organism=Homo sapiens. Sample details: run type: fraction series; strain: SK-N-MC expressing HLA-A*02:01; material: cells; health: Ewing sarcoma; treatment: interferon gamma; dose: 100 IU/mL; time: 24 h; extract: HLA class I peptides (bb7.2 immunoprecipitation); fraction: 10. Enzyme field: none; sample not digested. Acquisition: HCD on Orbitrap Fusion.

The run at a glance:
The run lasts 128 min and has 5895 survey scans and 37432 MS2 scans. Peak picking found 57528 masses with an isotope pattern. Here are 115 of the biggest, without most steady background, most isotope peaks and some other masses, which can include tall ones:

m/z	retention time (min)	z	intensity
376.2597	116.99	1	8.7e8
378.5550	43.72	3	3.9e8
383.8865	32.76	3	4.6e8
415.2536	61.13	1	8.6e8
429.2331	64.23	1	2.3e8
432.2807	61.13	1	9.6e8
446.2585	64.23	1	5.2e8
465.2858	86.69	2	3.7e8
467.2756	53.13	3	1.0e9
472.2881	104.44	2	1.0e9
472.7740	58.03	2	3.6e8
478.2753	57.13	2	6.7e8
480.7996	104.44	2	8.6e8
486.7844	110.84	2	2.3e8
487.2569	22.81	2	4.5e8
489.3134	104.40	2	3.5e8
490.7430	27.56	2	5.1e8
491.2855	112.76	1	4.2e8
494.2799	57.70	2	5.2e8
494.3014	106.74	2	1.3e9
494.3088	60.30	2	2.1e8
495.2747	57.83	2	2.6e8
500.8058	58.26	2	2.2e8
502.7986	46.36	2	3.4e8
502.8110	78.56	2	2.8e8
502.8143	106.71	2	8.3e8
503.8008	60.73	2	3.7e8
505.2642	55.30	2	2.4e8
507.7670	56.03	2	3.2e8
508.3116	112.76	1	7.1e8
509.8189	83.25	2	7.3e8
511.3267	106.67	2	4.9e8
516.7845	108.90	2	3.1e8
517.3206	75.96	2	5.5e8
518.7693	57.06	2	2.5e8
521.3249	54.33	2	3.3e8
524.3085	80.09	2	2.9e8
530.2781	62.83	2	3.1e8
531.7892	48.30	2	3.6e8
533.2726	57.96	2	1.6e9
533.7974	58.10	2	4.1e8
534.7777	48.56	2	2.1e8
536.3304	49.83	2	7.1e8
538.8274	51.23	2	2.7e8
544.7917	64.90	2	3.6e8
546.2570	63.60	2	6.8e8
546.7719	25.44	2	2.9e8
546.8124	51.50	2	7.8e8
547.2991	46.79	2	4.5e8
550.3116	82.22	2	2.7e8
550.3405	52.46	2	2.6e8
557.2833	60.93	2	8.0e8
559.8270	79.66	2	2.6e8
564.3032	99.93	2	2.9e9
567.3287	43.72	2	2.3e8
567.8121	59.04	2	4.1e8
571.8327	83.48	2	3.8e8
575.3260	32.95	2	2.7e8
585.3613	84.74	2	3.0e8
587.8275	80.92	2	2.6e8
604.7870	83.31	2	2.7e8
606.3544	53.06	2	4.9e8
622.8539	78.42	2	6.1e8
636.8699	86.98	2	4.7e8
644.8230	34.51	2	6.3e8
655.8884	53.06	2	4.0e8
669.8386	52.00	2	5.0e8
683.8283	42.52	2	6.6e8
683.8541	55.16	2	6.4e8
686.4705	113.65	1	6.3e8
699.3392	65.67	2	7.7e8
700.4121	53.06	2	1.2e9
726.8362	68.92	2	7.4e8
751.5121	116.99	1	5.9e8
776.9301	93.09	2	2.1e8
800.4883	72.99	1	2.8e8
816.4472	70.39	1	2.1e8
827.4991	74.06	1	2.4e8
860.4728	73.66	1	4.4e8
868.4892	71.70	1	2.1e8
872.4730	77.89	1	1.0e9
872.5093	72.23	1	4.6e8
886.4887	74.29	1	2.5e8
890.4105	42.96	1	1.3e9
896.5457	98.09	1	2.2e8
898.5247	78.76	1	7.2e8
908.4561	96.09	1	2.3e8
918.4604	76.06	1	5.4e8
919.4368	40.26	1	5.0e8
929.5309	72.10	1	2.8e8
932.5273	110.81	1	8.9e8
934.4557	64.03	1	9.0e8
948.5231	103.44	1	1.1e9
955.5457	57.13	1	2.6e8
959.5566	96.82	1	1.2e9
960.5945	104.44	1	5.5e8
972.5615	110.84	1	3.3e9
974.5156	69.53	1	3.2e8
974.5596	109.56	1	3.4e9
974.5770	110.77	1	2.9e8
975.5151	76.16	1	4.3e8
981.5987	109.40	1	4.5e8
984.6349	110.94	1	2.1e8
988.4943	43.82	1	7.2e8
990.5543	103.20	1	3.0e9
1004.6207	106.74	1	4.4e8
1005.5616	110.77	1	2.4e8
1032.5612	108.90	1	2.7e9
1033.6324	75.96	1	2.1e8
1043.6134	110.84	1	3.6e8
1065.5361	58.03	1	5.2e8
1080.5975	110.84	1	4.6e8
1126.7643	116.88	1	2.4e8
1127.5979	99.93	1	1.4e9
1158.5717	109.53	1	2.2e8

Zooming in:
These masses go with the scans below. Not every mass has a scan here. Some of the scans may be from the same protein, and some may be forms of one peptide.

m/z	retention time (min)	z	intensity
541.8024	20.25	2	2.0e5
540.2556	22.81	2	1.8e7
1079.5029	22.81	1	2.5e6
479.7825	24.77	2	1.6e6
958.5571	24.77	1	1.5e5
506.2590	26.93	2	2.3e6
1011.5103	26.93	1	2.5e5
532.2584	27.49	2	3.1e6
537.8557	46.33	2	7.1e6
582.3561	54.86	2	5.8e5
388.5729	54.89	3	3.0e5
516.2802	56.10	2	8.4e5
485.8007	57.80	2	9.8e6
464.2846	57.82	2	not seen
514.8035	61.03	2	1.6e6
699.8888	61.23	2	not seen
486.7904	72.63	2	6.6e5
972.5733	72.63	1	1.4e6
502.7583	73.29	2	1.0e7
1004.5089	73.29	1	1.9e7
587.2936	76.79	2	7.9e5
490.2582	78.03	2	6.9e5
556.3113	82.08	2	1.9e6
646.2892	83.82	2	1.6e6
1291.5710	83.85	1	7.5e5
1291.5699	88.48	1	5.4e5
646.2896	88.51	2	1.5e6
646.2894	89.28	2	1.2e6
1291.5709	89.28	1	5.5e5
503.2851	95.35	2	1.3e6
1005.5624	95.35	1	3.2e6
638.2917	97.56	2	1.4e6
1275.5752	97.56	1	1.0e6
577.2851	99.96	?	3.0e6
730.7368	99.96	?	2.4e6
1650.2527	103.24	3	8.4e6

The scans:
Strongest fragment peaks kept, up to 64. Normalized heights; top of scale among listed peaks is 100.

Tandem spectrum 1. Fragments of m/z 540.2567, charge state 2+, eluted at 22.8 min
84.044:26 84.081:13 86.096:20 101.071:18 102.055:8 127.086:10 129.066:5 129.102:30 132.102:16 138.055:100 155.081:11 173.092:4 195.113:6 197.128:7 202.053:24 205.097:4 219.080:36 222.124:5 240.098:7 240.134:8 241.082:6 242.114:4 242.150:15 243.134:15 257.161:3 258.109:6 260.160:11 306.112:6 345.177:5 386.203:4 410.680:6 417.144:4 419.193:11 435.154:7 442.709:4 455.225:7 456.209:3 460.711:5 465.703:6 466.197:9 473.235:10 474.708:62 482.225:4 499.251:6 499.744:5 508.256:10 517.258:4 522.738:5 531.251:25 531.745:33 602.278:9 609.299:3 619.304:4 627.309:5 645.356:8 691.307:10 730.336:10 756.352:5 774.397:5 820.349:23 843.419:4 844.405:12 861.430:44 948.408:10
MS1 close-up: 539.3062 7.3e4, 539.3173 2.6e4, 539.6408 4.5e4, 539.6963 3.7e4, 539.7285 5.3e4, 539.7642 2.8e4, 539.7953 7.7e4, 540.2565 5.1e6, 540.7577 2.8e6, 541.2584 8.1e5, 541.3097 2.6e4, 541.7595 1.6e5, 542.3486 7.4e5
Sequence: AM[Oxidation]SEKQEQL (99%)
From: SWI/SNF-related matrix-associated actin-dependent regulator of chromatin subfamily A containing DEAD/H box 1 (SMARCAD1, Q9H4L7)
Fragment annotation: 474.708 (b8^2); 861.430 (y7); 219.080 (b2); 531.745 (parent-NH3^2); 84.044 (imm(E-H2O)); 531.251 (parent-H2O^2); 820.349 (b7); 86.096 (imm(L/I)); 101.071 (imm(Q)); 132.102 (y1); 243.134 (y2-NH3); 242.150 (y2-H2O); 84.081 (imm(K-NH3)); 844.405 (y7-NH3); 155.081 (b2-CH4SO); 260.160 (y2); 473.235 (internal-SEKQ); 508.256 (parent-CH4SO^2); 948.408 (b8); 691.307 (b6); 466.197 (b8-NH3^2); 102.055 (imm(E)); 645.356 (y5); 240.098 (internal-QE-H2O); 435.154 (b4); 258.109 (internal-QE); 465.703 (b8-H2O^2); 306.112 (b3); 499.251 (y4-H2O); 410.680 (b7^2); 627.309 (b6-CH4SO); 756.352 (b7-CH4SO); 774.397 (y6); 345.177 (internal-SEK); 242.114 (b3-CH4SO); 843.419 (y7-H2O); 386.203 (internal-EKQ); 517.258 (y4); 417.144 (b4-H2O); 257.161 (internal-KQ)

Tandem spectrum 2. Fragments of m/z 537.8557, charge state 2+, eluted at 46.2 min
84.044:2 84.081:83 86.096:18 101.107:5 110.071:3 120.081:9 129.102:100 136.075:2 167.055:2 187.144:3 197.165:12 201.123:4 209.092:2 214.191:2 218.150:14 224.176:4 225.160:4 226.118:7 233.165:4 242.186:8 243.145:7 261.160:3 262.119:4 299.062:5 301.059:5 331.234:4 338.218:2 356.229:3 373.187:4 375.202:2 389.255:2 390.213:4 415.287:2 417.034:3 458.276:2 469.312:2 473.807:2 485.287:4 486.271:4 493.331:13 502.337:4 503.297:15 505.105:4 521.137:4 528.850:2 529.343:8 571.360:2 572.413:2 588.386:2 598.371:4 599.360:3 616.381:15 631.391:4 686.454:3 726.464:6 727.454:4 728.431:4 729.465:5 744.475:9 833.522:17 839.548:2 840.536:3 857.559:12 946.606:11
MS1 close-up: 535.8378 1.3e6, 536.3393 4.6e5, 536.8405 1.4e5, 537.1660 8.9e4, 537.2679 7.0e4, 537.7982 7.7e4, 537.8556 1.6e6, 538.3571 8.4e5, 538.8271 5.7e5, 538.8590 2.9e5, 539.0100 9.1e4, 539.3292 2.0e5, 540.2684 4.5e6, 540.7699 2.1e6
Sequence: KLFNKILKA (99%)
From: KAT8 regulatory NSL complex subunit 3 (KANSL3, Q9P2N6)
Fragment annotation: 84.081 (imm(K-NH3)); 86.096 (imm(L/I)); 833.522 (y7); 503.297 (b4); 218.150 (y2); 493.331 (b8^2); 857.559 (b7); 946.606 (y8); 120.081 (imm(F)); 744.475 (b6); 242.186 (b2); 529.343 (parent-NH3^2); 243.145 (b4-H2O^2); 726.464 (b6-H2O); 101.107 (a1); 485.287 (b4-H2O); 224.176 (b2-H2O); 390.213 (internal-FNK); 486.271 (b4-NH3); 201.123 (y2-NH3); 727.454 (b6-NH3); 331.234 (y3); 631.391 (b5); 225.160 (b2-NH3); 356.229 (internal-NKI); 840.536 (b7-NH3); 686.454 (y6); 375.202 (internal-LFN); 214.191 (a2); 528.850 (parent-H2O^2); 389.255 (b3); 839.548 (b7-H2O); 469.312 (internal-NKIL); 473.807 (y8^2); 572.413 (y5)

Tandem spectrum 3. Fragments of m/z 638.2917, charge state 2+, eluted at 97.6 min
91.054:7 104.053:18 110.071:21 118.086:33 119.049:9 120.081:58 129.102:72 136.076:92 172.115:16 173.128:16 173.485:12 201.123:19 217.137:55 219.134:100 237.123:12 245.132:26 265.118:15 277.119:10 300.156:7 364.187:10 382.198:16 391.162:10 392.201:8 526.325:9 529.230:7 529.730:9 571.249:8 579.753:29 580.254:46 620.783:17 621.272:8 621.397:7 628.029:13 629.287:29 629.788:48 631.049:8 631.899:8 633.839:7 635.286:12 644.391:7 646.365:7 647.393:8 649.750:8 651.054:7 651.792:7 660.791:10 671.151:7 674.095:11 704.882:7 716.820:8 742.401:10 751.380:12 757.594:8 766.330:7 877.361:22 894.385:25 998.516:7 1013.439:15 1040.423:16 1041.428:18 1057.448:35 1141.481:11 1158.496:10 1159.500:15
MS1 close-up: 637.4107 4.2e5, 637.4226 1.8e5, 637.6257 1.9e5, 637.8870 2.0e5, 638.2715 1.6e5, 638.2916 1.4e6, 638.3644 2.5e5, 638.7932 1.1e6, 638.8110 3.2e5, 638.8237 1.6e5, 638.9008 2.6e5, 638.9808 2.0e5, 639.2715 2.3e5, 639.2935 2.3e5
Sequence: MLFENMGAYTV (99%)
From: Ornithine decarboxylase (ODC1, P11926)
Fragment annotation: 219.134 (y2); 136.076 (imm(Y)); 120.081 (imm(F)); 217.137 (a2); 1057.448 (b9); 118.086 (y1); 629.287 (parent-H2O^2); 245.132 (b2); 894.385 (b8); 877.361 (b8-NH3); 201.123 (y2-H2O); 104.053 (imm(M)); 1041.428 (b9-NH3+i); 382.198 (y3); 1040.423 (b9-NH3); 1013.439 (y9-H2O); 265.118 (internal-YT); 635.286 (b5); 237.123 (internal-YT-CO); 391.162 (internal-FEN); 277.119 (internal-FE); 364.187 (y3-H2O); 1158.496 (b10); 392.201 (b3); 766.330 (b6)

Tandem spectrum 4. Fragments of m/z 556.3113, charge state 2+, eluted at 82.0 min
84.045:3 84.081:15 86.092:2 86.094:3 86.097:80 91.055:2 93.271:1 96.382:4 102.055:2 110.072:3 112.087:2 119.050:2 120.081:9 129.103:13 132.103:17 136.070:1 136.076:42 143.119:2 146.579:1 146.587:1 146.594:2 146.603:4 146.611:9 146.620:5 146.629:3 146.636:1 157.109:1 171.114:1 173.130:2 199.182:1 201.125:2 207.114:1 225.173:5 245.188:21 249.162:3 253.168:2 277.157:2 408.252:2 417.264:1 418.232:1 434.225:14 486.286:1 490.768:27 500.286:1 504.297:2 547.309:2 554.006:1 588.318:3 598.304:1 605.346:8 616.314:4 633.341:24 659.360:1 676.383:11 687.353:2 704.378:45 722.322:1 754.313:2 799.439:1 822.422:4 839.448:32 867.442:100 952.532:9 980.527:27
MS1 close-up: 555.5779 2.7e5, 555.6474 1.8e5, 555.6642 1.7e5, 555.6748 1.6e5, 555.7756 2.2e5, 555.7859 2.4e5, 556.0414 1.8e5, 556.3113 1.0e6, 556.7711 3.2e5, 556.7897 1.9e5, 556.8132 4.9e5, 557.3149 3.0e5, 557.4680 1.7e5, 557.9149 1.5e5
Sequence: RIFSEAYLL (99%)
From: Zinc finger protein 292 (ZNF292, O60281)
Fragment annotation: 867.442 (b7); 86.097 (imm(L/I)); 704.378 (b6); 136.076 (imm(Y)); 839.448 (a7); 490.768 (b8^2); 980.527 (b8); 633.341 (b5); 245.188 (y2); 132.103 (y1); 434.225 (b7^2); 676.383 (a6); 120.081 (imm(F)); 952.532 (a8); 605.346 (a5); 616.314 (b5-NH3); 84.045 (imm(E-H2O)); 249.162 (internal-YL-CO); 547.309 (parent-H2O^2); 687.353 (b6-NH3); 504.297 (b4); 253.168 (b2-NH3); 102.055 (imm(E)); 408.252 (y3); 277.157 (internal-YL); 112.087 (imm(R-NH3)); 417.264 (b3); 486.286 (b4-H2O)

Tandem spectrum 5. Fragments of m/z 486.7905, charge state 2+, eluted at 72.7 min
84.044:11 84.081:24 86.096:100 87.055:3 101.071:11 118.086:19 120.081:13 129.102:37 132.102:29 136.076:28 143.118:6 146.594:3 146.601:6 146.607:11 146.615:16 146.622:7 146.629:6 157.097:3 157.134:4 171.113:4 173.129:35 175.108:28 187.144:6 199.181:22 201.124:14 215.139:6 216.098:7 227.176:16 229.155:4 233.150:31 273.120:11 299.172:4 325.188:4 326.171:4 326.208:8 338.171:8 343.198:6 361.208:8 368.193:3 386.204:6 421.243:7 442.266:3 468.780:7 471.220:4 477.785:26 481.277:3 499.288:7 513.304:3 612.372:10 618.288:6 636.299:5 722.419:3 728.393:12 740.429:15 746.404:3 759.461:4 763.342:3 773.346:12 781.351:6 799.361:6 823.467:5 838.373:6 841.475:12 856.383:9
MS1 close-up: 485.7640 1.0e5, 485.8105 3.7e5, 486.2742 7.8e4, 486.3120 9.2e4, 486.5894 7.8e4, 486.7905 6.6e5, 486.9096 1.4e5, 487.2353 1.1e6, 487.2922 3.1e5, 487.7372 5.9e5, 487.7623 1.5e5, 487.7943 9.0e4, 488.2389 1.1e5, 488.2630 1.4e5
Sequence: ILSQGLQTL (99%)
From: NADH-ubiquinone oxidoreductase chain 4 (MT-ND4, P03905)
Fragment annotation: 86.096 (imm(L/I)); 233.150 (y2); 132.102 (y1); 477.785 (parent-H2O^2); 199.181 (a2); 227.176 (b2); 740.429 (b7); 728.393 (y7-H2O); 841.475 (b8); 101.071 (imm(Q)); 273.120 (internal-SQG); 84.044 (imm(Q-NH3)); 612.372 (b6); 361.208 (y3); 216.098 (internal-SQ); 499.288 (b5); 343.198 (y3-H2O); 143.118 (internal-GL-CO); 215.139 (y2-H2O); 386.204 (internal-LSQG); 823.467 (b8-H2O); 299.172 (internal-QGL); 171.113 (internal-GL); 513.304 (y5-H2O); 442.266 (b4); 746.404 (y7); 722.419 (b7-H2O); 481.277 (b5-H2O)
Looks chimeric with: SISSGGFYGV, charge 2, m/z 487.24; its peaks: 118.086 (y1); 175.108 (y2); 201.124 (b2); 338.171 (y3); 636.299 (b7); 773.346 (y8); 799.361 (b8); 856.383 (b9)

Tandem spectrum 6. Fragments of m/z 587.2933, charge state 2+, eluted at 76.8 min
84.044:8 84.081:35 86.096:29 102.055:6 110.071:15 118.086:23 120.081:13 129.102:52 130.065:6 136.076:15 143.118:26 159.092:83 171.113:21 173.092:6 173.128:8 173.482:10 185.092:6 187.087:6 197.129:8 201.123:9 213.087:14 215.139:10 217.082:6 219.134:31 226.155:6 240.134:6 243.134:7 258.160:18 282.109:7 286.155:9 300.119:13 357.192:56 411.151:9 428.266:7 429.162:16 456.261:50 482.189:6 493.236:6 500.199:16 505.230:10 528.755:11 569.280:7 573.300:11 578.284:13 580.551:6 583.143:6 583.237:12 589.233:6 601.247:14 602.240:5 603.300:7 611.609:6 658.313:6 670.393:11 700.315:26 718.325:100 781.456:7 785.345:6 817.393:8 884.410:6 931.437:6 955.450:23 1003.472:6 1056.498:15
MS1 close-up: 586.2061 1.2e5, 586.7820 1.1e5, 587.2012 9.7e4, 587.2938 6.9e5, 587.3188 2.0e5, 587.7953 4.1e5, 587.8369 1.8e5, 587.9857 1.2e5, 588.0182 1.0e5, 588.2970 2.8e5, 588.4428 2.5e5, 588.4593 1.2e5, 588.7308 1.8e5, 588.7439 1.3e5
Sequence: AVWVPDSEATV (99%)
From: Pleckstrin homology domain-containing family F member 2 (PLEKHF2, Q9H8W4)
Fragment annotation: 718.325 (y7); 159.092 (imm(W)); 357.192 (b3); 456.261 (b4); 219.134 (y2); 143.118 (a2); 700.315 (y7-H2O); 955.450 (b9); 118.086 (y1); 171.113 (b2); 258.160 (internal-VW-CO); 429.162 (internal-PDSE); 500.199 (internal-PDSEA); 1056.498 (b10); 213.087 (internal-PD); 601.247 (internal-PDSEAT); 300.119 (internal-PDS); 578.284 (parent-H2O^2); 286.155 (internal-VW); 201.123 (y2-H2O); 817.393 (y8); 197.129 (internal-VP); 84.044 (imm(E-H2O)); 282.109 (internal-PDS-H2O); 428.266 (a4); 1003.472 (y9); 884.410 (b8); 185.092 (internal-PD-CO); 102.055 (imm(E)); 217.082 (internal-SE); 173.092 (internal-AT)

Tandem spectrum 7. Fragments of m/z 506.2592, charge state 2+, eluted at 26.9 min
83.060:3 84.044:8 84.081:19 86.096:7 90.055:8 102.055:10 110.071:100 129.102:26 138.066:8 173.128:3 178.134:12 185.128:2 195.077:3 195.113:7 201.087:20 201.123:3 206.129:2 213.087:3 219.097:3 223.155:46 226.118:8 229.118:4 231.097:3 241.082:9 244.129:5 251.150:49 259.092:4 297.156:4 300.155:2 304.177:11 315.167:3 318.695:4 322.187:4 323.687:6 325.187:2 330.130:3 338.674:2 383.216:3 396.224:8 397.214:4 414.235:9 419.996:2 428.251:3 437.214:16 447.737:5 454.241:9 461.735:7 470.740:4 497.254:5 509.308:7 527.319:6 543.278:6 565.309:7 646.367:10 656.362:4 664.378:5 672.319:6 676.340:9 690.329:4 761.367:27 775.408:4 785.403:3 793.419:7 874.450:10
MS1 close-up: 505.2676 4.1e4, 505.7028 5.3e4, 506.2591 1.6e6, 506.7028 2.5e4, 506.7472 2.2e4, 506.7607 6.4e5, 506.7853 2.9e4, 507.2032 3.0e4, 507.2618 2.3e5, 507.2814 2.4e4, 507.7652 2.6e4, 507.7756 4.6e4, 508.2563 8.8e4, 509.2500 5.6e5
Sequence: HLADKVEEA (99%)
From: Protein moonraker (KIAA0753, Q2KHM9)
Fragment annotation: 110.071 (imm(H)); 251.150 (b2); 223.155 (a2); 761.367 (y7); 201.087 (y2-H2O); 84.081 (imm(K-NH3)); 437.214 (b4); 304.177 (b3-H2O); 874.450 (y8); 646.367 (b6-H2O); 102.055 (imm(E)); 241.082 (internal-EE-H2O); 414.235 (internal-ADKV); 90.055 (y1); 84.044 (imm(E-H2O)); 793.419 (b7); 86.096 (imm(L/I)); 565.309 (b5); 461.735 (b8^2); 323.687 (b6-H2O^2); 672.319 (y6-H2O); 244.129 (internal-DK); 497.254 (parent-H2O^2); 664.378 (b6); 397.214 (b7^2); 690.329 (y6); 322.187 (b3); 775.408 (b7-H2O); 229.118 (internal-VE); 259.092 (internal-EE); 315.167 (internal-ADK); 428.251 (internal-LADK); 201.123 (internal-VE-CO); 231.097 (internal-EE-CO); 219.097 (y2); 330.130 (y3-H2O); 185.128 (internal-LA); 300.155 (internal-LAD)

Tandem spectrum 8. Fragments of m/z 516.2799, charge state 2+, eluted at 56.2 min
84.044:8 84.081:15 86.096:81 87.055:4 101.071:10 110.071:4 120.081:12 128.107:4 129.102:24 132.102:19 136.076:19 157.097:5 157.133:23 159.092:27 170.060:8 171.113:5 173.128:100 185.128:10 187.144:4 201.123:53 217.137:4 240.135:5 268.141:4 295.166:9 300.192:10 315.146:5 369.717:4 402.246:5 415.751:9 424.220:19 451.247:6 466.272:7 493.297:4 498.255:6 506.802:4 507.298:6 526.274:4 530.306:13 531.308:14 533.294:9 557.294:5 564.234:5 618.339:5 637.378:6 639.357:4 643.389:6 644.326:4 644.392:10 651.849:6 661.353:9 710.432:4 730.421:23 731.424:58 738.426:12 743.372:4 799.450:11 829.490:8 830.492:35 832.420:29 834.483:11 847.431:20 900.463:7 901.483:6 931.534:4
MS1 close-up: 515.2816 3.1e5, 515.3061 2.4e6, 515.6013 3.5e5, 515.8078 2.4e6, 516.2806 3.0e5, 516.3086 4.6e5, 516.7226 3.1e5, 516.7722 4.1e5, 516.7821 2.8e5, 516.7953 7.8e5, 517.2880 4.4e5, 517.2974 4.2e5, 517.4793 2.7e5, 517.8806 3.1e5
Sequence: ALWQKSDAL (95%)
From: FYVE and coiled-coil domain-containing protein 1 (FYCO1, Q9BQS8)
Fragment annotation: 86.096 (imm(L/I)); 159.092 (imm(W)); 157.133 (a2); 847.431 (y7); 132.102 (y1); 424.220 (y7^2); 84.081 (imm(K-NH3)); 185.128 (b2); 101.071 (imm(Q)); 661.353 (y6); 533.294 (y5); 84.044 (imm(Q-NH3)); 900.463 (b8); 644.326 (y6-NH3)
Looks chimeric with: SLVSIQRNL, charge 2, m/z 515.31; its peaks: 201.123 (b2); 300.192 (b3); 402.246 (y3); 530.306 (y4); 643.389 (y5); 730.421 (y6); 829.490 (y7)

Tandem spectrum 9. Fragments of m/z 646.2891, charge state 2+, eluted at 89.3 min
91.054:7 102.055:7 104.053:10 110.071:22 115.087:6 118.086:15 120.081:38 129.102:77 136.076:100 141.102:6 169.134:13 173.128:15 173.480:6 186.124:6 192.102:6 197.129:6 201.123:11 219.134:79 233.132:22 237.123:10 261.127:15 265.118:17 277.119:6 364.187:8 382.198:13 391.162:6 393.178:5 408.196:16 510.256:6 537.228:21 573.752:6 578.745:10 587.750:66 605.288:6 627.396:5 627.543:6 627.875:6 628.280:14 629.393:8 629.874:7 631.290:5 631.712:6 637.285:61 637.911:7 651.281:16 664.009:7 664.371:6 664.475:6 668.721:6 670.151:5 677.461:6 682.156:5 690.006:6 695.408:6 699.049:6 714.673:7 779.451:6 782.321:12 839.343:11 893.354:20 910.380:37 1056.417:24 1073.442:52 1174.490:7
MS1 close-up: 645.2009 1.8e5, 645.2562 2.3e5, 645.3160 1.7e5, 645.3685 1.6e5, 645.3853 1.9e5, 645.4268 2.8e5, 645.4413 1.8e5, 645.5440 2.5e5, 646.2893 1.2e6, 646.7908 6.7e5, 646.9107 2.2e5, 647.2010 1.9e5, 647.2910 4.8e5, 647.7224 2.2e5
Against scan 3, the neutral mass is about 15.99 Da heavier. Shared peaks include scan 3's y1, y2 and y3. Moved by the same mass: scan 3's b2 to 261.127, b3 to 408.196, b5 to 651.281, b6 to 782.321, b8 to 910.380.
Sequence: M[Oxidation]LFENMGAYTV (99%)
From: Ornithine decarboxylase (ODC1, P11926)
Fragment annotation: 136.076 (imm(Y)); 219.134 (y2); 637.285 (parent-H2O^2); 1073.442 (b9); 120.081 (imm(F)); 910.380 (b8); 1056.417 (b9-NH3); 233.132 (a2); 893.354 (b8-NH3); 265.118 (internal-YT); 651.281 (b5); 408.196 (b3); 118.086 (y1); 261.127 (b2); 382.198 (y3); 782.321 (b6); 201.123 (y2-H2O); 839.343 (b7); 237.123 (internal-YT-CO); 104.053 (imm(M)); 364.187 (y3-H2O); 1174.490 (b10); 102.055 (imm(E)); 391.162 (internal-FEN); 277.119 (internal-FE); 510.256 (y5); 197.129 (b2-CH4SO); 393.178 (internal-GAYT)

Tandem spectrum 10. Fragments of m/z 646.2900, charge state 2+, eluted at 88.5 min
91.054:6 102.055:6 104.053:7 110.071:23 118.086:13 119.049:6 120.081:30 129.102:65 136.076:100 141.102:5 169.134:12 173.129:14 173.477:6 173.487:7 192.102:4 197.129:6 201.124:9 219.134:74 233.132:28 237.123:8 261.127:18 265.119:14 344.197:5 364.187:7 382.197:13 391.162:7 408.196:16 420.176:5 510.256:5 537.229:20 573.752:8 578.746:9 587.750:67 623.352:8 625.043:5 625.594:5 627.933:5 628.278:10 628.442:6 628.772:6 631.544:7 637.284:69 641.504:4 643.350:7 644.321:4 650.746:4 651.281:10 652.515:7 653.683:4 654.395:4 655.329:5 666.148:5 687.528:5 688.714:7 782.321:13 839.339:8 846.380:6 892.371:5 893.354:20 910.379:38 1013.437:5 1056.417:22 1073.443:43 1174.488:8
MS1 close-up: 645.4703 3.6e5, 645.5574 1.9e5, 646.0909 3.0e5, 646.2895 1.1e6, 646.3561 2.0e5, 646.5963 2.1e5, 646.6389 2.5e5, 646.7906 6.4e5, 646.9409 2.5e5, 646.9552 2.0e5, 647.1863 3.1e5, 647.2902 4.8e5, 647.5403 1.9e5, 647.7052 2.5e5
The same precursor as scan 9. Shared peaks include scan 9's b7, b8, b9, b10, y1, y2, y3 and y5.
Sequence: M[Oxidation]LFENMGAYTV (99%)
From: Ornithine decarboxylase (ODC1, P11926)
Fragment annotation: 136.076 (imm(Y)); 219.134 (y2); 637.284 (parent-H2O^2); 1073.443 (b9); 910.379 (b8); 120.081 (imm(F)); 233.132 (a2); 1056.417 (b9-NH3); 893.354 (b8-NH3); 261.127 (b2); 408.196 (b3); 265.119 (internal-YT); 782.321 (b6); 118.086 (y1); 382.197 (y3); 651.281 (b5); 201.124 (y2-H2O); 237.123 (internal-YT-CO); 1174.488 (b10); 839.339 (b7); 391.162 (internal-FEN); 364.187 (y3-H2O); 104.053 (imm(M)); 102.055 (imm(E)); 197.129 (b2-CH4SO); 846.380 (b8-CH4SO); 510.256 (y5); 344.197 (b3-CH4SO); 1013.437 (y9-H2O); 892.371 (b8-H2O)

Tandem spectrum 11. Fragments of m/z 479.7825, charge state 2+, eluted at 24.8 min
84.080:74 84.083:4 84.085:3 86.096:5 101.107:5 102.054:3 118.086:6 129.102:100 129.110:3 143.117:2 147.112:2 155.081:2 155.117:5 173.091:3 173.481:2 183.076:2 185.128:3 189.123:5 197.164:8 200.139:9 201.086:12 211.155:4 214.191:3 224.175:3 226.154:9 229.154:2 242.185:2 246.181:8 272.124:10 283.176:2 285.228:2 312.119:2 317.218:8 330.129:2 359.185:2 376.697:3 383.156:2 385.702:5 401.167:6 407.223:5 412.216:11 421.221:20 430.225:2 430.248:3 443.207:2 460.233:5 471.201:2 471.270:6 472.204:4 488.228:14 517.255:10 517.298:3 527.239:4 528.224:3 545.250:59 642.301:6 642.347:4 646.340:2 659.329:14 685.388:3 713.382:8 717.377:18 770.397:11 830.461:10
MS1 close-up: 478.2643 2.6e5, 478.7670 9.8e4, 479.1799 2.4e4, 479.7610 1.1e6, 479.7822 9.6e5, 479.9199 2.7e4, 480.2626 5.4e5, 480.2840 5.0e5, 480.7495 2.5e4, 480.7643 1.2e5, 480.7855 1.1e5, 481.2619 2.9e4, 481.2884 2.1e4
Sequence: KIAEAEAKV (99%)
From: Ubiquitin-associated protein 1 (UBAP1, Q9NZ09)
Fragment annotation: 84.080 (imm(K-NH3)); 717.377 (y7); 830.461 (y8); 713.382 (b7); 246.181 (y2); 317.218 (y3); 471.270 (parent-NH3^2); 118.086 (y1); 407.223 (y8-NH3^2); 86.096 (imm(L/I)); 101.107 (a1); 642.347 (b6); 517.298 (y5); 102.054 (imm(E)); 214.191 (a2); 685.388 (a7); 224.175 (b2-H2O); 229.154 (y2-NH3); 285.228 (a3); 242.185 (b2); 646.340 (y6)
Looks chimeric with: RVCEGPKAV, charge 2, m/z 479.76; its peaks: 189.123 (y2); 359.185 (b3); 488.228 (b4); 545.250 (b5); 642.301 (b6); 770.397 (b7)

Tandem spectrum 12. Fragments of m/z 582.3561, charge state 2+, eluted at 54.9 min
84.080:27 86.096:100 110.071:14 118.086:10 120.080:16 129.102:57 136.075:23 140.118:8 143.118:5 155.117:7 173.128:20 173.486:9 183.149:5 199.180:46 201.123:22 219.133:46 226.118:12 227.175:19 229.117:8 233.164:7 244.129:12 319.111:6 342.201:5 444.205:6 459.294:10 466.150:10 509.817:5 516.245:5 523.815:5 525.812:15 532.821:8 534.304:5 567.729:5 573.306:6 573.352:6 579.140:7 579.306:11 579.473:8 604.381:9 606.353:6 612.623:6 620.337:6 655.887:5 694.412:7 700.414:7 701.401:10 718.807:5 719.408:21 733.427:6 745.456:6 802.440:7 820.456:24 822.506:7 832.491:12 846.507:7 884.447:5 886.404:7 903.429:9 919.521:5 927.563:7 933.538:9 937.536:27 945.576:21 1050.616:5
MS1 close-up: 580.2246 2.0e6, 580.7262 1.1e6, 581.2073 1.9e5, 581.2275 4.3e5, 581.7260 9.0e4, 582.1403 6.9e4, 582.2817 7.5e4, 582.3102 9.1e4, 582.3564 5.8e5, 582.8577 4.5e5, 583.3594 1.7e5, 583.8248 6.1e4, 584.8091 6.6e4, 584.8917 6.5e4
Sequence: ILDKKFTVTV (99%)
From: Large ribosomal subunit protein bL28m (MRPL28, Q13084)
Fragment annotation: 86.096 (imm(L/I)); 199.180 (a2); 219.133 (y2); 937.536 (y8); 84.080 (imm(K-NH3)); 201.123 (y2-H2O); 945.576 (b8); 227.175 (b2); 120.080 (imm(F)); 525.812 (y9^2); 244.129 (internal-DK); 118.086 (y1); 229.117 (internal-LD); 927.563 (b8-H2O); 822.506 (y7); 846.507 (b7); 694.412 (y6); 573.352 (parent-H2O^2); 745.456 (b6); 342.201 (b3); 919.521 (y8-H2O); 523.815 (b9^2); 1050.616 (y9)

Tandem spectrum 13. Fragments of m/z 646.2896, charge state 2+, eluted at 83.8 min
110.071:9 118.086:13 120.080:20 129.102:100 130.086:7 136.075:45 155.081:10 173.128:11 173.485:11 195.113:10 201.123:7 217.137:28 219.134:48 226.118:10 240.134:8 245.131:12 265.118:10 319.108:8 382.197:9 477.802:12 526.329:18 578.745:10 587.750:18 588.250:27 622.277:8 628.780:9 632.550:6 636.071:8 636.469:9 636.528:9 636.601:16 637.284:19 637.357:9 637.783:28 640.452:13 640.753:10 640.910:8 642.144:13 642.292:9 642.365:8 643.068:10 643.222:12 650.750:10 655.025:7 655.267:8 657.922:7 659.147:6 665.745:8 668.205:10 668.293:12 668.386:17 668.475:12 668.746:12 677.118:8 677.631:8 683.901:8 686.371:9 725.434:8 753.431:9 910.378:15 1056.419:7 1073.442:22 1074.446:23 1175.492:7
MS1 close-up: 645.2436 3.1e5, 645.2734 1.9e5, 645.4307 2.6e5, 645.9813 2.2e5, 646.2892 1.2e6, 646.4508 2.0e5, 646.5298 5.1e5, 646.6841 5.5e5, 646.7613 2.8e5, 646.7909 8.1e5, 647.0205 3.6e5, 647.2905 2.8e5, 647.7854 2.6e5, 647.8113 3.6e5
Same precursor as scan 10, but 5 min earlier. A modification may sit on another residue here, which would move the fragments between the two sites. Shared peaks include that scan's b8, b9, y1, y2 and y3.
Sequence: MLFENM[Oxidation]GAYTV (90%)
From: Ornithine decarboxylase (ODC1, P11926)
Fragment annotation: 219.134 (y2); 136.075 (imm(Y)); 217.137 (a2); 637.783 (parent-H2O^2+i); 1074.446 (b9+i); 1073.442 (b9); 120.080 (imm(F)); 637.284 (parent-H2O^2); 910.378 (b8); 118.086 (y1); 245.131 (b2); 382.197 (y3); 319.108 (internal-NM[Oxidation]G); 201.123 (y2-H2O); 1056.419 (b9-NH3)

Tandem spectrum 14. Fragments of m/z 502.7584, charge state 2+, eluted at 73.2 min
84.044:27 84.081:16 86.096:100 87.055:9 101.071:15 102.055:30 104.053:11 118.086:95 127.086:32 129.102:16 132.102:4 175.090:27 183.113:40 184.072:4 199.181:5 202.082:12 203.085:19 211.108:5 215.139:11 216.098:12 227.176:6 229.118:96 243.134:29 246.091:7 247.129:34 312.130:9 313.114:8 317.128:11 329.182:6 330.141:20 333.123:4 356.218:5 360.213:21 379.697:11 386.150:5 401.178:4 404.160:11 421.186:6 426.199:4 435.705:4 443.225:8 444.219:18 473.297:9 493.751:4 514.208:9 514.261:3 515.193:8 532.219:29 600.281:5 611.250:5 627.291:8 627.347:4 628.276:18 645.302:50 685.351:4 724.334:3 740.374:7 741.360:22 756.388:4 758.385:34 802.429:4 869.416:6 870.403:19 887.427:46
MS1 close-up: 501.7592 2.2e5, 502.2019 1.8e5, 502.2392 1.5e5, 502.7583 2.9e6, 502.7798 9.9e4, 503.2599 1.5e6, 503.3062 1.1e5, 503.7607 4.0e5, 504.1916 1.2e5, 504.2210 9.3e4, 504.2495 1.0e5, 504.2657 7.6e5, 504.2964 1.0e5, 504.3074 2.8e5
Sequence: AMNSQILEV (99%)
From: Zinc finger protein 292 (ZNF292, O60281)
Fragment annotation: 86.096 (imm(L/I)); 229.118 (y2-H2O); 118.086 (y1); 645.302 (b6); 887.427 (b8); 247.129 (y2); 758.385 (b7); 102.055 (imm(E)); 243.134 (internal-LE); 532.219 (b5); 84.044 (imm(E-H2O)); 175.090 (a2); 741.360 (b7-NH3); 360.213 (y3); 330.141 (internal-NSQ); 203.085 (b2); 870.403 (b8-NH3); 628.276 (b6-NH3); 101.071 (imm(Q)); 216.098 (internal-SQ); 202.082 (internal-NS); 317.128 (b3); 215.139 (internal-LE-CO); 404.160 (b4); 104.053 (imm(M)); 312.130 (internal-NSQ-H2O); 473.297 (y4); 514.208 (b5-H2O); 87.055 (imm(N)); 443.225 (internal-NSQI); 515.193 (b5-NH3); 627.291 (b6-H2O); 246.091 (internal-MN); 740.374 (b7-H2O); 329.182 (internal-SQI); 227.176 (internal-IL); 869.416 (b8-H2O); 386.150 (b4-H2O); 356.218 (internal-ILE); 199.181 (internal-IL-CO); 493.751 (parent-H2O^2); 184.072 (internal-NS-H2O); 333.123 (internal-MNS); 802.429 (y7)

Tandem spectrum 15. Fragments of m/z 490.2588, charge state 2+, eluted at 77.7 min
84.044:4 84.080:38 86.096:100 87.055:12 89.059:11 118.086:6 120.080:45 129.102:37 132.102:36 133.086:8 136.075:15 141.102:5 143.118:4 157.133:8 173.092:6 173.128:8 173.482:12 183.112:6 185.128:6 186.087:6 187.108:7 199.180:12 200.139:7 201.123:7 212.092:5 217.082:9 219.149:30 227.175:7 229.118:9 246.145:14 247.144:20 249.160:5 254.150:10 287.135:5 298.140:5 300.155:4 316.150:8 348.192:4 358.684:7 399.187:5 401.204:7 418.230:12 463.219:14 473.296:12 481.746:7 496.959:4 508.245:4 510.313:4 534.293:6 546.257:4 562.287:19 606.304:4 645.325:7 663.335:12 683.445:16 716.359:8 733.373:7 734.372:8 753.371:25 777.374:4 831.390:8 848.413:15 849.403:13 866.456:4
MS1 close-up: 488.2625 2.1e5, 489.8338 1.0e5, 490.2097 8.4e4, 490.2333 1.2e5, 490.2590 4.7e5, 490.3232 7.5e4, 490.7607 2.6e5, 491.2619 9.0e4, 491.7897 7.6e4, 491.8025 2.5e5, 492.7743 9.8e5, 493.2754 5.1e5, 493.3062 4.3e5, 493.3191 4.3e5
Sequence: FVTDVTANL (98%)
From: Chromobox protein homolog 2 (CBX2, Q14781)
Fragment annotation: 86.096 (imm(L/I)); 120.080 (imm(F)); 132.102 (y1); 219.149 (a2); 247.144 (b2); 562.287 (b5); 848.413 (b8); 246.145 (y2); 463.219 (b4); 418.230 (y4); 87.055 (imm(N)); 663.335 (b6); 217.082 (internal-TD); 229.118 (y2-NH3); 716.359 (b7-H2O); 831.390 (b8-NH3); 316.150 (internal-VTD); 173.128 (internal-VT-CO); 734.372 (b7); 645.325 (b6-H2O); 733.373 (y7); 401.204 (y4-NH3); 201.123 (internal-VT); 481.746 (parent-NH3^2); 173.092 (internal-TA); 186.087 (internal-AN); 534.293 (a5); 183.112 (internal-VT-H2O); 298.140 (internal-VTD-H2O); 287.135 (internal-TAN); 300.155 (y3-NH3); 348.192 (b3)

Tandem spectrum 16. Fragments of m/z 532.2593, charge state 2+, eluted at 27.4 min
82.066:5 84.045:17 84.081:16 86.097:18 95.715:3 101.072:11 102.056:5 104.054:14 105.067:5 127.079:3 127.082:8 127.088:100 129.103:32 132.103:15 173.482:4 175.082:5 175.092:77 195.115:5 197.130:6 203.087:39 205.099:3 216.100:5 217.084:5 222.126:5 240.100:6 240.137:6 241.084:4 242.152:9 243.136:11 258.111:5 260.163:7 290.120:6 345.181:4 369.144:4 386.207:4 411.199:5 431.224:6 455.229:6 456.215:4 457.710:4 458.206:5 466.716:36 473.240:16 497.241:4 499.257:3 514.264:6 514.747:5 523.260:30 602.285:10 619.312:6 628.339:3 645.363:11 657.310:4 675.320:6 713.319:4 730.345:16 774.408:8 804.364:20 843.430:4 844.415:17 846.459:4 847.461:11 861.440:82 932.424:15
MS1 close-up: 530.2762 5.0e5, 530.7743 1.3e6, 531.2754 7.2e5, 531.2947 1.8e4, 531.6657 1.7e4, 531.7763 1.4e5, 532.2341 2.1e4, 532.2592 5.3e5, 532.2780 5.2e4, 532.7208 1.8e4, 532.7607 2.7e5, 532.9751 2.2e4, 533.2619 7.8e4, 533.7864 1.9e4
Relative to scan 1, this peptide measures about 15.99 Da lighter. Recurring here: scan 1's y1, y2, y5, y6 and y7. Moved by the same mass: scan 1's b2 to 203.087, b3 to 290.120, b6 to 675.320, b7 to 804.364, b8 to 932.424.
Sequence: AMSEKQEQL (99%)
From: SWI/SNF-related matrix-associated actin-dependent regulator of chromatin subfamily A containing DEAD/H box 1 (SMARCAD1, Q9H4L7)
Fragment annotation: 861.440 (y7); 175.092 (a2); 203.087 (b2); 466.716 (b8^2); 523.260 (parent-H2O^2); 804.364 (b7); 86.097 (imm(L/I)); 844.415 (y7-NH3); 84.045 (imm(E-H2O)); 473.240 (internal-SEKQ); 84.081 (imm(K-NH3)); 932.424 (b8); 132.103 (y1); 104.054 (imm(M)); 645.363 (y5); 101.072 (imm(Q)); 243.136 (y2-NH3); 242.152 (y2-H2O); 774.408 (y6); 260.163 (y2); 675.320 (b6); 431.224 (y7^2); 290.120 (b3); 240.100 (internal-QE-H2O); 514.264 (internal-KQEQ); 258.111 (internal-QE); 217.084 (internal-SE); 458.206 (b8-NH3^2); 102.056 (imm(E)); 457.710 (b8-H2O^2); 843.430 (y7-H2O); 386.207 (internal-EKQ); 345.181 (internal-SEK); 657.310 (b6-H2O); 628.339 (y5-NH3); 499.257 (y4-H2O)

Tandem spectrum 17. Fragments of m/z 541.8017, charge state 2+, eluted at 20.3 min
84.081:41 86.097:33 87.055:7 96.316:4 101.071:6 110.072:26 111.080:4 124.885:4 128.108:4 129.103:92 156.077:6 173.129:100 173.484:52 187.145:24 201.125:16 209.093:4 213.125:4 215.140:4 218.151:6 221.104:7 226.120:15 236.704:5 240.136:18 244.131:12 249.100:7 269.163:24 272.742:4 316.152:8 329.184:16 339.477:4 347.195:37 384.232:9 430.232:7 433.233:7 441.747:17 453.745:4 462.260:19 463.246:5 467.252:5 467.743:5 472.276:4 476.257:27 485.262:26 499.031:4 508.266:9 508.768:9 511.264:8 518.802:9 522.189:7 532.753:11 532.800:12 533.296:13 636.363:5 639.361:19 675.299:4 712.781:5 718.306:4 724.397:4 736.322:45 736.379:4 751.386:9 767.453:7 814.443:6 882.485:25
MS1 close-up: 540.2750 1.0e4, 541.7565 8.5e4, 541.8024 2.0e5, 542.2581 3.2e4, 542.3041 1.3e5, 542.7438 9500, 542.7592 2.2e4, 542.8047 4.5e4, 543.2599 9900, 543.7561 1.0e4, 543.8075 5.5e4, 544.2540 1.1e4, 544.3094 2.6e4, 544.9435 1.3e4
Sequence: SLDKKNQHL (99%)
From: FYVE and coiled-coil domain-containing protein 1 (FYCO1, Q9BQS8)
Fragment annotation: 173.129 (a2); 84.081 (imm(K-NH3)); 86.097 (imm(L/I)); 476.257 (b8^2); 110.072 (imm(H)); 882.485 (y7); 269.163 (y2); 639.361 (y5); 441.747 (y7^2); 201.125 (b2); 533.296 (parent-NH3^2); 532.800 (parent-H2O^2); 508.266 (internal-KNQH); 384.232 (y6^2); 511.264 (y4); 316.152 (b3); 87.055 (imm(N)); 433.233 (y7-NH3^2); 767.453 (y6); 101.071 (imm(Q)); 814.443 (b7); 467.743 (b8-NH3^2); 467.252 (b8-H2O^2)

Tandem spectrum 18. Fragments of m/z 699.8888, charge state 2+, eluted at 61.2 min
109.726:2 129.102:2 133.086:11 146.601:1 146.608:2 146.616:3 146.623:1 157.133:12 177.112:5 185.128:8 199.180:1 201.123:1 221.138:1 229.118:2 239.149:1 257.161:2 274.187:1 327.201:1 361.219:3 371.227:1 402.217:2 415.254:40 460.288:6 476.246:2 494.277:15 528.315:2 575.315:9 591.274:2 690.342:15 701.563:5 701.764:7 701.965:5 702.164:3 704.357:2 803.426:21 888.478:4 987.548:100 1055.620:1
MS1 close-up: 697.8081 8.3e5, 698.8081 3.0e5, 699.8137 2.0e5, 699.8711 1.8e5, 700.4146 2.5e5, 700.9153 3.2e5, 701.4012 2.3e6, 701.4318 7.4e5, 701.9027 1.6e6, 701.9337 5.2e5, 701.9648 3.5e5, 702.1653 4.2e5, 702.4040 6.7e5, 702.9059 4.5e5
Sequence: no peptide assigned

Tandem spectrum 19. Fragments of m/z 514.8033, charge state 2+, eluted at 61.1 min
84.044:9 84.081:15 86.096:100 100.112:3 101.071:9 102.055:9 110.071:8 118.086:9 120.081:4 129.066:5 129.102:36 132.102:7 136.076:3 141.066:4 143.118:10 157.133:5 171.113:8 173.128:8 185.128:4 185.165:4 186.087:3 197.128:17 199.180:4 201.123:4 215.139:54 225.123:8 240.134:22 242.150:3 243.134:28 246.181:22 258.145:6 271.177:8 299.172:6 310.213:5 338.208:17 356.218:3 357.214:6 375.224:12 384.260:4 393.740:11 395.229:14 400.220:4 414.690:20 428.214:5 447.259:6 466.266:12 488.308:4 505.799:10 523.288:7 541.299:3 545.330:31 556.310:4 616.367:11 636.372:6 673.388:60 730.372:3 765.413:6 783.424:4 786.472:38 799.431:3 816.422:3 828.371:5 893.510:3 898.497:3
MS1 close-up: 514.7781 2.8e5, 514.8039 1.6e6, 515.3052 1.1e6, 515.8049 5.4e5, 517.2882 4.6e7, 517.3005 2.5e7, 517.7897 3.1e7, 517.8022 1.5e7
Sequence: ELLGAGIEKV (99%)
From: Fizzy-related protein homolog (FZR1, Q9UM11)
Fragment annotation: 86.096 (imm(L/I)); 673.388 (y7); 215.139 (a2); 786.472 (y8); 545.330 (y5); 243.134 (b2); 246.181 (y2); 240.134 (internal-EK-H2O); 338.208 (b3-H2O); 84.081 (imm(K-NH3)); 395.229 (b4-H2O); 375.224 (y3); 466.266 (b5-H2O); 393.740 (y8^2); 616.367 (y6); 143.118 (internal-LG-CO); 505.799 (parent-H2O^2); 102.055 (a1); 84.044 (imm(E-H2O)); 118.086 (y1); 101.071 (internal-GA-CO); 171.113 (internal-LG); 225.123 (b2-H2O); 523.288 (b6-H2O); 299.172 (internal-LGAG); 765.413 (b8-H2O); 357.214 (y3-H2O); 447.259 (b9-H2O^2); 636.372 (b7-H2O); 258.145 (internal-EK); 129.066 (internal-GA); 488.308 (y4); 783.424 (b8); 893.510 (b9-H2O); 186.087 (internal-GAG); 356.218 (b3); 541.299 (b6); 242.150 (internal-LGA)

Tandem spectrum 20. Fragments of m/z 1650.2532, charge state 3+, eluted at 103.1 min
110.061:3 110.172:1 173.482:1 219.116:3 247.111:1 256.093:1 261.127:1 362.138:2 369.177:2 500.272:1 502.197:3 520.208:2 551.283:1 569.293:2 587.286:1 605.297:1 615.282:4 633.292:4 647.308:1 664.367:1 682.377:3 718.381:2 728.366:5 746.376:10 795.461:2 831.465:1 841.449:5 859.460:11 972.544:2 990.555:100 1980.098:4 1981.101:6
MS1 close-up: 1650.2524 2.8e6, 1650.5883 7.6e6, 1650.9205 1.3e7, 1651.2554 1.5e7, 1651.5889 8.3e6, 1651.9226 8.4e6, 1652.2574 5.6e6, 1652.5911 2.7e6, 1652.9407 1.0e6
Sequence: none found

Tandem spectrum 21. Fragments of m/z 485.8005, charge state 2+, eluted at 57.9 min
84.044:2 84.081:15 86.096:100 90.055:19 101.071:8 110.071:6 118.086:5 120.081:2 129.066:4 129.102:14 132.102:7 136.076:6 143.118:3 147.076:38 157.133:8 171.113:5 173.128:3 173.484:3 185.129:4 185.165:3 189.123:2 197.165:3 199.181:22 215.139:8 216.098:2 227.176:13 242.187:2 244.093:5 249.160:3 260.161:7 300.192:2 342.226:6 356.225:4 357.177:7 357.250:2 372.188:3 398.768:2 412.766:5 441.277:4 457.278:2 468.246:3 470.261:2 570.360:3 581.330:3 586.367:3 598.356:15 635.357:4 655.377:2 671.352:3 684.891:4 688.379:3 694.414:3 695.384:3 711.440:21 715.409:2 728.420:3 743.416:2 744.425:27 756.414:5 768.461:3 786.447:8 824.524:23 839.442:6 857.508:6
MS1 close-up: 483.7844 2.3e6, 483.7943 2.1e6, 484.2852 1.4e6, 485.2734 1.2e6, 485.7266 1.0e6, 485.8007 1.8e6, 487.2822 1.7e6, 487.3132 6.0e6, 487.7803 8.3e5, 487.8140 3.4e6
Sequence: LLKNELLGA (99%)
From: Fizzy-related protein homolog (FZR1, Q9UM11)
Fragment annotation: 86.096 (imm(L/I)); 147.076 (y2); 744.425 (y7); 824.524 (b7); 199.181 (a2); 711.440 (b6); 90.055 (y1); 598.356 (b5); 84.081 (imm(K-NH3)); 227.176 (b2); 260.161 (y3); 357.177 (internal-NEL); 857.508 (y8); 171.113 (internal-LG); 244.093 (internal-NE); 412.766 (b7^2); 356.225 (b6^2); 129.066 (y2-H2O); 441.277 (b8^2); 143.118 (internal-LG-CO); 570.360 (a5); 581.330 (b5-NH3); 372.188 (internal-KNE); 694.414 (b6-NH3); 242.187 (internal-LK); 84.044 (imm(E-H2O)); 470.261 (internal-NELL); 216.098 (internal-NE-CO)

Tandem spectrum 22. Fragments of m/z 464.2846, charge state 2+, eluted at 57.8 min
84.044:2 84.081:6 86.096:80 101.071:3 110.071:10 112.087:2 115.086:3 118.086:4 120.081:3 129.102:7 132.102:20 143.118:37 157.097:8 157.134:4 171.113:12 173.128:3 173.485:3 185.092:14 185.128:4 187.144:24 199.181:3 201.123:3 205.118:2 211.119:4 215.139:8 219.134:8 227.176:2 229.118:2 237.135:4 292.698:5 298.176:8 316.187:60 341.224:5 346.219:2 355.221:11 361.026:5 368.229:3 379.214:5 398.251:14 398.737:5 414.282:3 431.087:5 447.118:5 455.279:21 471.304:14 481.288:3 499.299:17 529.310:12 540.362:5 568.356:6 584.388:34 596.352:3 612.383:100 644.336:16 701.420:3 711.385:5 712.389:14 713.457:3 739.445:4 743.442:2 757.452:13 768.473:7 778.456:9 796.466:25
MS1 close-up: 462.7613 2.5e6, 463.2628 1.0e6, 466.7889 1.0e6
Sequence: GIARTIPSL (99%)
From: Ubiquitin carboxyl-terminal hydrolase 37 (USP37, Q86T82)
Fragment annotation: 612.383 (b6); 86.096 (imm(L/I)); 316.187 (y3); 143.118 (a2); 584.388 (a6); 796.466 (b8); 187.144 (internal-TI-CO); 455.279 (parent-H2O^2); 132.102 (y1); 499.299 (b5); 398.251 (b4); 471.304 (a5); 185.092 (internal-PS); 757.452 (y7); 171.113 (b2); 355.221 (b7^2); 778.456 (b8-H2O); 215.139 (internal-TI); 298.176 (y3-H2O); 219.134 (y2); 157.097 (internal-PS-CO); 768.473 (a8); 398.737 (b8^2); 157.134 (internal-IA-CO); 185.128 (internal-IA); 739.445 (y7-H2O); 481.288 (b5-H2O); 201.123 (y2-H2O); 346.219 (b7-H2O^2); 112.087 (imm(R-NH3))

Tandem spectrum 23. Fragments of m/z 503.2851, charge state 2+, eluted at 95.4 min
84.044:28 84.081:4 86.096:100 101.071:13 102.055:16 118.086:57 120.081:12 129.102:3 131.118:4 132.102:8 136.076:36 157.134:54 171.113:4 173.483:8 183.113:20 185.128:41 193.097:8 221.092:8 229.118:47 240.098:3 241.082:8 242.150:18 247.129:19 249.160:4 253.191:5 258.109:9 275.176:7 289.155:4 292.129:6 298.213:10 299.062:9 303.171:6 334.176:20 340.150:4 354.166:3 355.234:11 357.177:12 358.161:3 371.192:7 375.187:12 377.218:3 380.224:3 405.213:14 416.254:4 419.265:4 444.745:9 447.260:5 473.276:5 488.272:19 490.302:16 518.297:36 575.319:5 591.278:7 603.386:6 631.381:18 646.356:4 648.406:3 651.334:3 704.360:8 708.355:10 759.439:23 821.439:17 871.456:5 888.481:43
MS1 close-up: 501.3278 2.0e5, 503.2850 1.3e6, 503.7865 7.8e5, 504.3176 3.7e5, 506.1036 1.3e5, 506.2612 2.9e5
Sequence: ALLGYLQEV (99%)
From: Protrudin (ZFYVE27, Q5T4F4)
Fragment annotation: 86.096 (imm(L/I)); 118.086 (y1); 157.134 (a2); 229.118 (y2-H2O); 888.481 (b8); 185.128 (b2); 136.076 (imm(Y)); 518.297 (b5); 84.044 (imm(E-H2O)); 759.439 (b7); 334.176 (internal-LGY); 247.129 (y2); 488.272 (y4); 631.381 (b6); 242.150 (internal-LQ); 821.439 (y7); 102.055 (imm(E)); 490.302 (a5); 405.213 (internal-YLQ); 101.071 (imm(Q)); 375.187 (y3); 357.177 (y3-H2O); 355.234 (b4); 708.355 (y6); 298.213 (b3); 258.109 (internal-QE); 221.092 (internal-GY); 193.097 (internal-GY-CO); 371.192 (internal-LQE); 603.386 (a6); 871.456 (b8-NH3); 447.260 (internal-LLGY); 171.113 (internal-LG); 358.161 (y3-NH3); 651.334 (y5); 240.098 (internal-QE-H2O)

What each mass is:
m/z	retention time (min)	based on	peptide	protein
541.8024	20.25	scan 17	SLDKKNQHL	FYCO1
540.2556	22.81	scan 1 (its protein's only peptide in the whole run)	AM[Oxidation]SEKQEQL	SMARCAD1 (rests on one peptide)
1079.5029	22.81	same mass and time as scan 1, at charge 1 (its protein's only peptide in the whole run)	AM[Oxidation]SEKQEQL	SMARCAD1 (rests on one peptide)
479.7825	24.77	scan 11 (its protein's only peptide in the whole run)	KIAEAEAKV	UBAP1 (rests on one peptide)
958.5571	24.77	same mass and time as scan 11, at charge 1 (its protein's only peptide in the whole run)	KIAEAEAKV	UBAP1 (rests on one peptide)
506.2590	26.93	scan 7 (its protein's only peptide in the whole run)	HLADKVEEA	KIAA0753 (rests on one peptide)
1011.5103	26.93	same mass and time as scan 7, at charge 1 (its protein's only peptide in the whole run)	HLADKVEEA	KIAA0753 (rests on one peptide)
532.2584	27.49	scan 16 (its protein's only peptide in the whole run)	AMSEKQEQL	SMARCAD1 (rests on one peptide)
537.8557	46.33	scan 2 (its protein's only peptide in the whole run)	KLFNKILKA	KANSL3 (rests on one peptide)
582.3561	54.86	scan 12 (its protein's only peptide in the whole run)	ILDKKFTVTV	MRPL28 (rests on one peptide)
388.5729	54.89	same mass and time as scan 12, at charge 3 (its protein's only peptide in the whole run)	ILDKKFTVTV	MRPL28 (rests on one peptide)
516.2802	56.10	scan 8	ALWQKSDAL	FYCO1
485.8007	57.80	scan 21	LLKNELLGA	FZR1
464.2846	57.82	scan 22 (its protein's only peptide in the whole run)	GIARTIPSL	USP37 (rests on one peptide)
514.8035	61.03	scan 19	ELLGAGIEKV	FZR1
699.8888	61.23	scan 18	unknown	-
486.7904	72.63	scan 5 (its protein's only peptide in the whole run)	ILSQGLQTL	MT-ND4 (rests on one peptide)
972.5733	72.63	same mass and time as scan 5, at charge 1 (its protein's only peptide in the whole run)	ILSQGLQTL	MT-ND4 (rests on one peptide)
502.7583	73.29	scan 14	AMNSQILEV	ZNF292
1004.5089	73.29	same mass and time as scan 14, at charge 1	AMNSQILEV	ZNF292
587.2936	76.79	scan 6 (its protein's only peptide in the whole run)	AVWVPDSEATV	PLEKHF2 (rests on one peptide)
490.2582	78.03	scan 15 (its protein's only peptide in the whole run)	FVTDVTANL	CBX2 (rests on one peptide)
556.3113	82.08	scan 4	RIFSEAYLL	ZNF292
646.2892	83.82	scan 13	MLFENM[Oxidation]GAYTV	ODC1
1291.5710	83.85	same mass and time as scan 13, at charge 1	MLFENM[Oxidation]GAYTV	ODC1
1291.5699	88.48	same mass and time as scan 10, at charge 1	M[Oxidation]LFENMGAYTV	ODC1
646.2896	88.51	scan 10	M[Oxidation]LFENMGAYTV	ODC1
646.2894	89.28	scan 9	M[Oxidation]LFENMGAYTV	ODC1
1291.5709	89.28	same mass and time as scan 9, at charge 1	M[Oxidation]LFENMGAYTV	ODC1
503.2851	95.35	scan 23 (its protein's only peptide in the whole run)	ALLGYLQEV	ZFYVE27 (rests on one peptide)
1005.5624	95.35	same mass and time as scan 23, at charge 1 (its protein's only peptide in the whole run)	ALLGYLQEV	ZFYVE27 (rests on one peptide)
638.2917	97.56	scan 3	MLFENMGAYTV	ODC1
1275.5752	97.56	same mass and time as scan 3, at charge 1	MLFENMGAYTV	ODC1
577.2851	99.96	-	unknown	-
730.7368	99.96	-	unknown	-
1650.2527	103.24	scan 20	unknown	-

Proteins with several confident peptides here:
- Scans 4 and 14: 2 peptides of Zinc finger protein 292 (ZNF292, O60281). These scans cover residues 788-796 and 1765-1773 of its 2723 residues.
- Scans 8 and 17: 2 peptides of FYVE and coiled-coil domain-containing protein 1 (FYCO1, Q9BQS8). These scans cover residues 357-365 and 1150-1158 of its 1478 residues.
- Scans 19 and 21: 2 peptides of Fizzy-related protein homolog (FZR1, Q9UM11). These scans cover residues 94-107 of its 496 residues.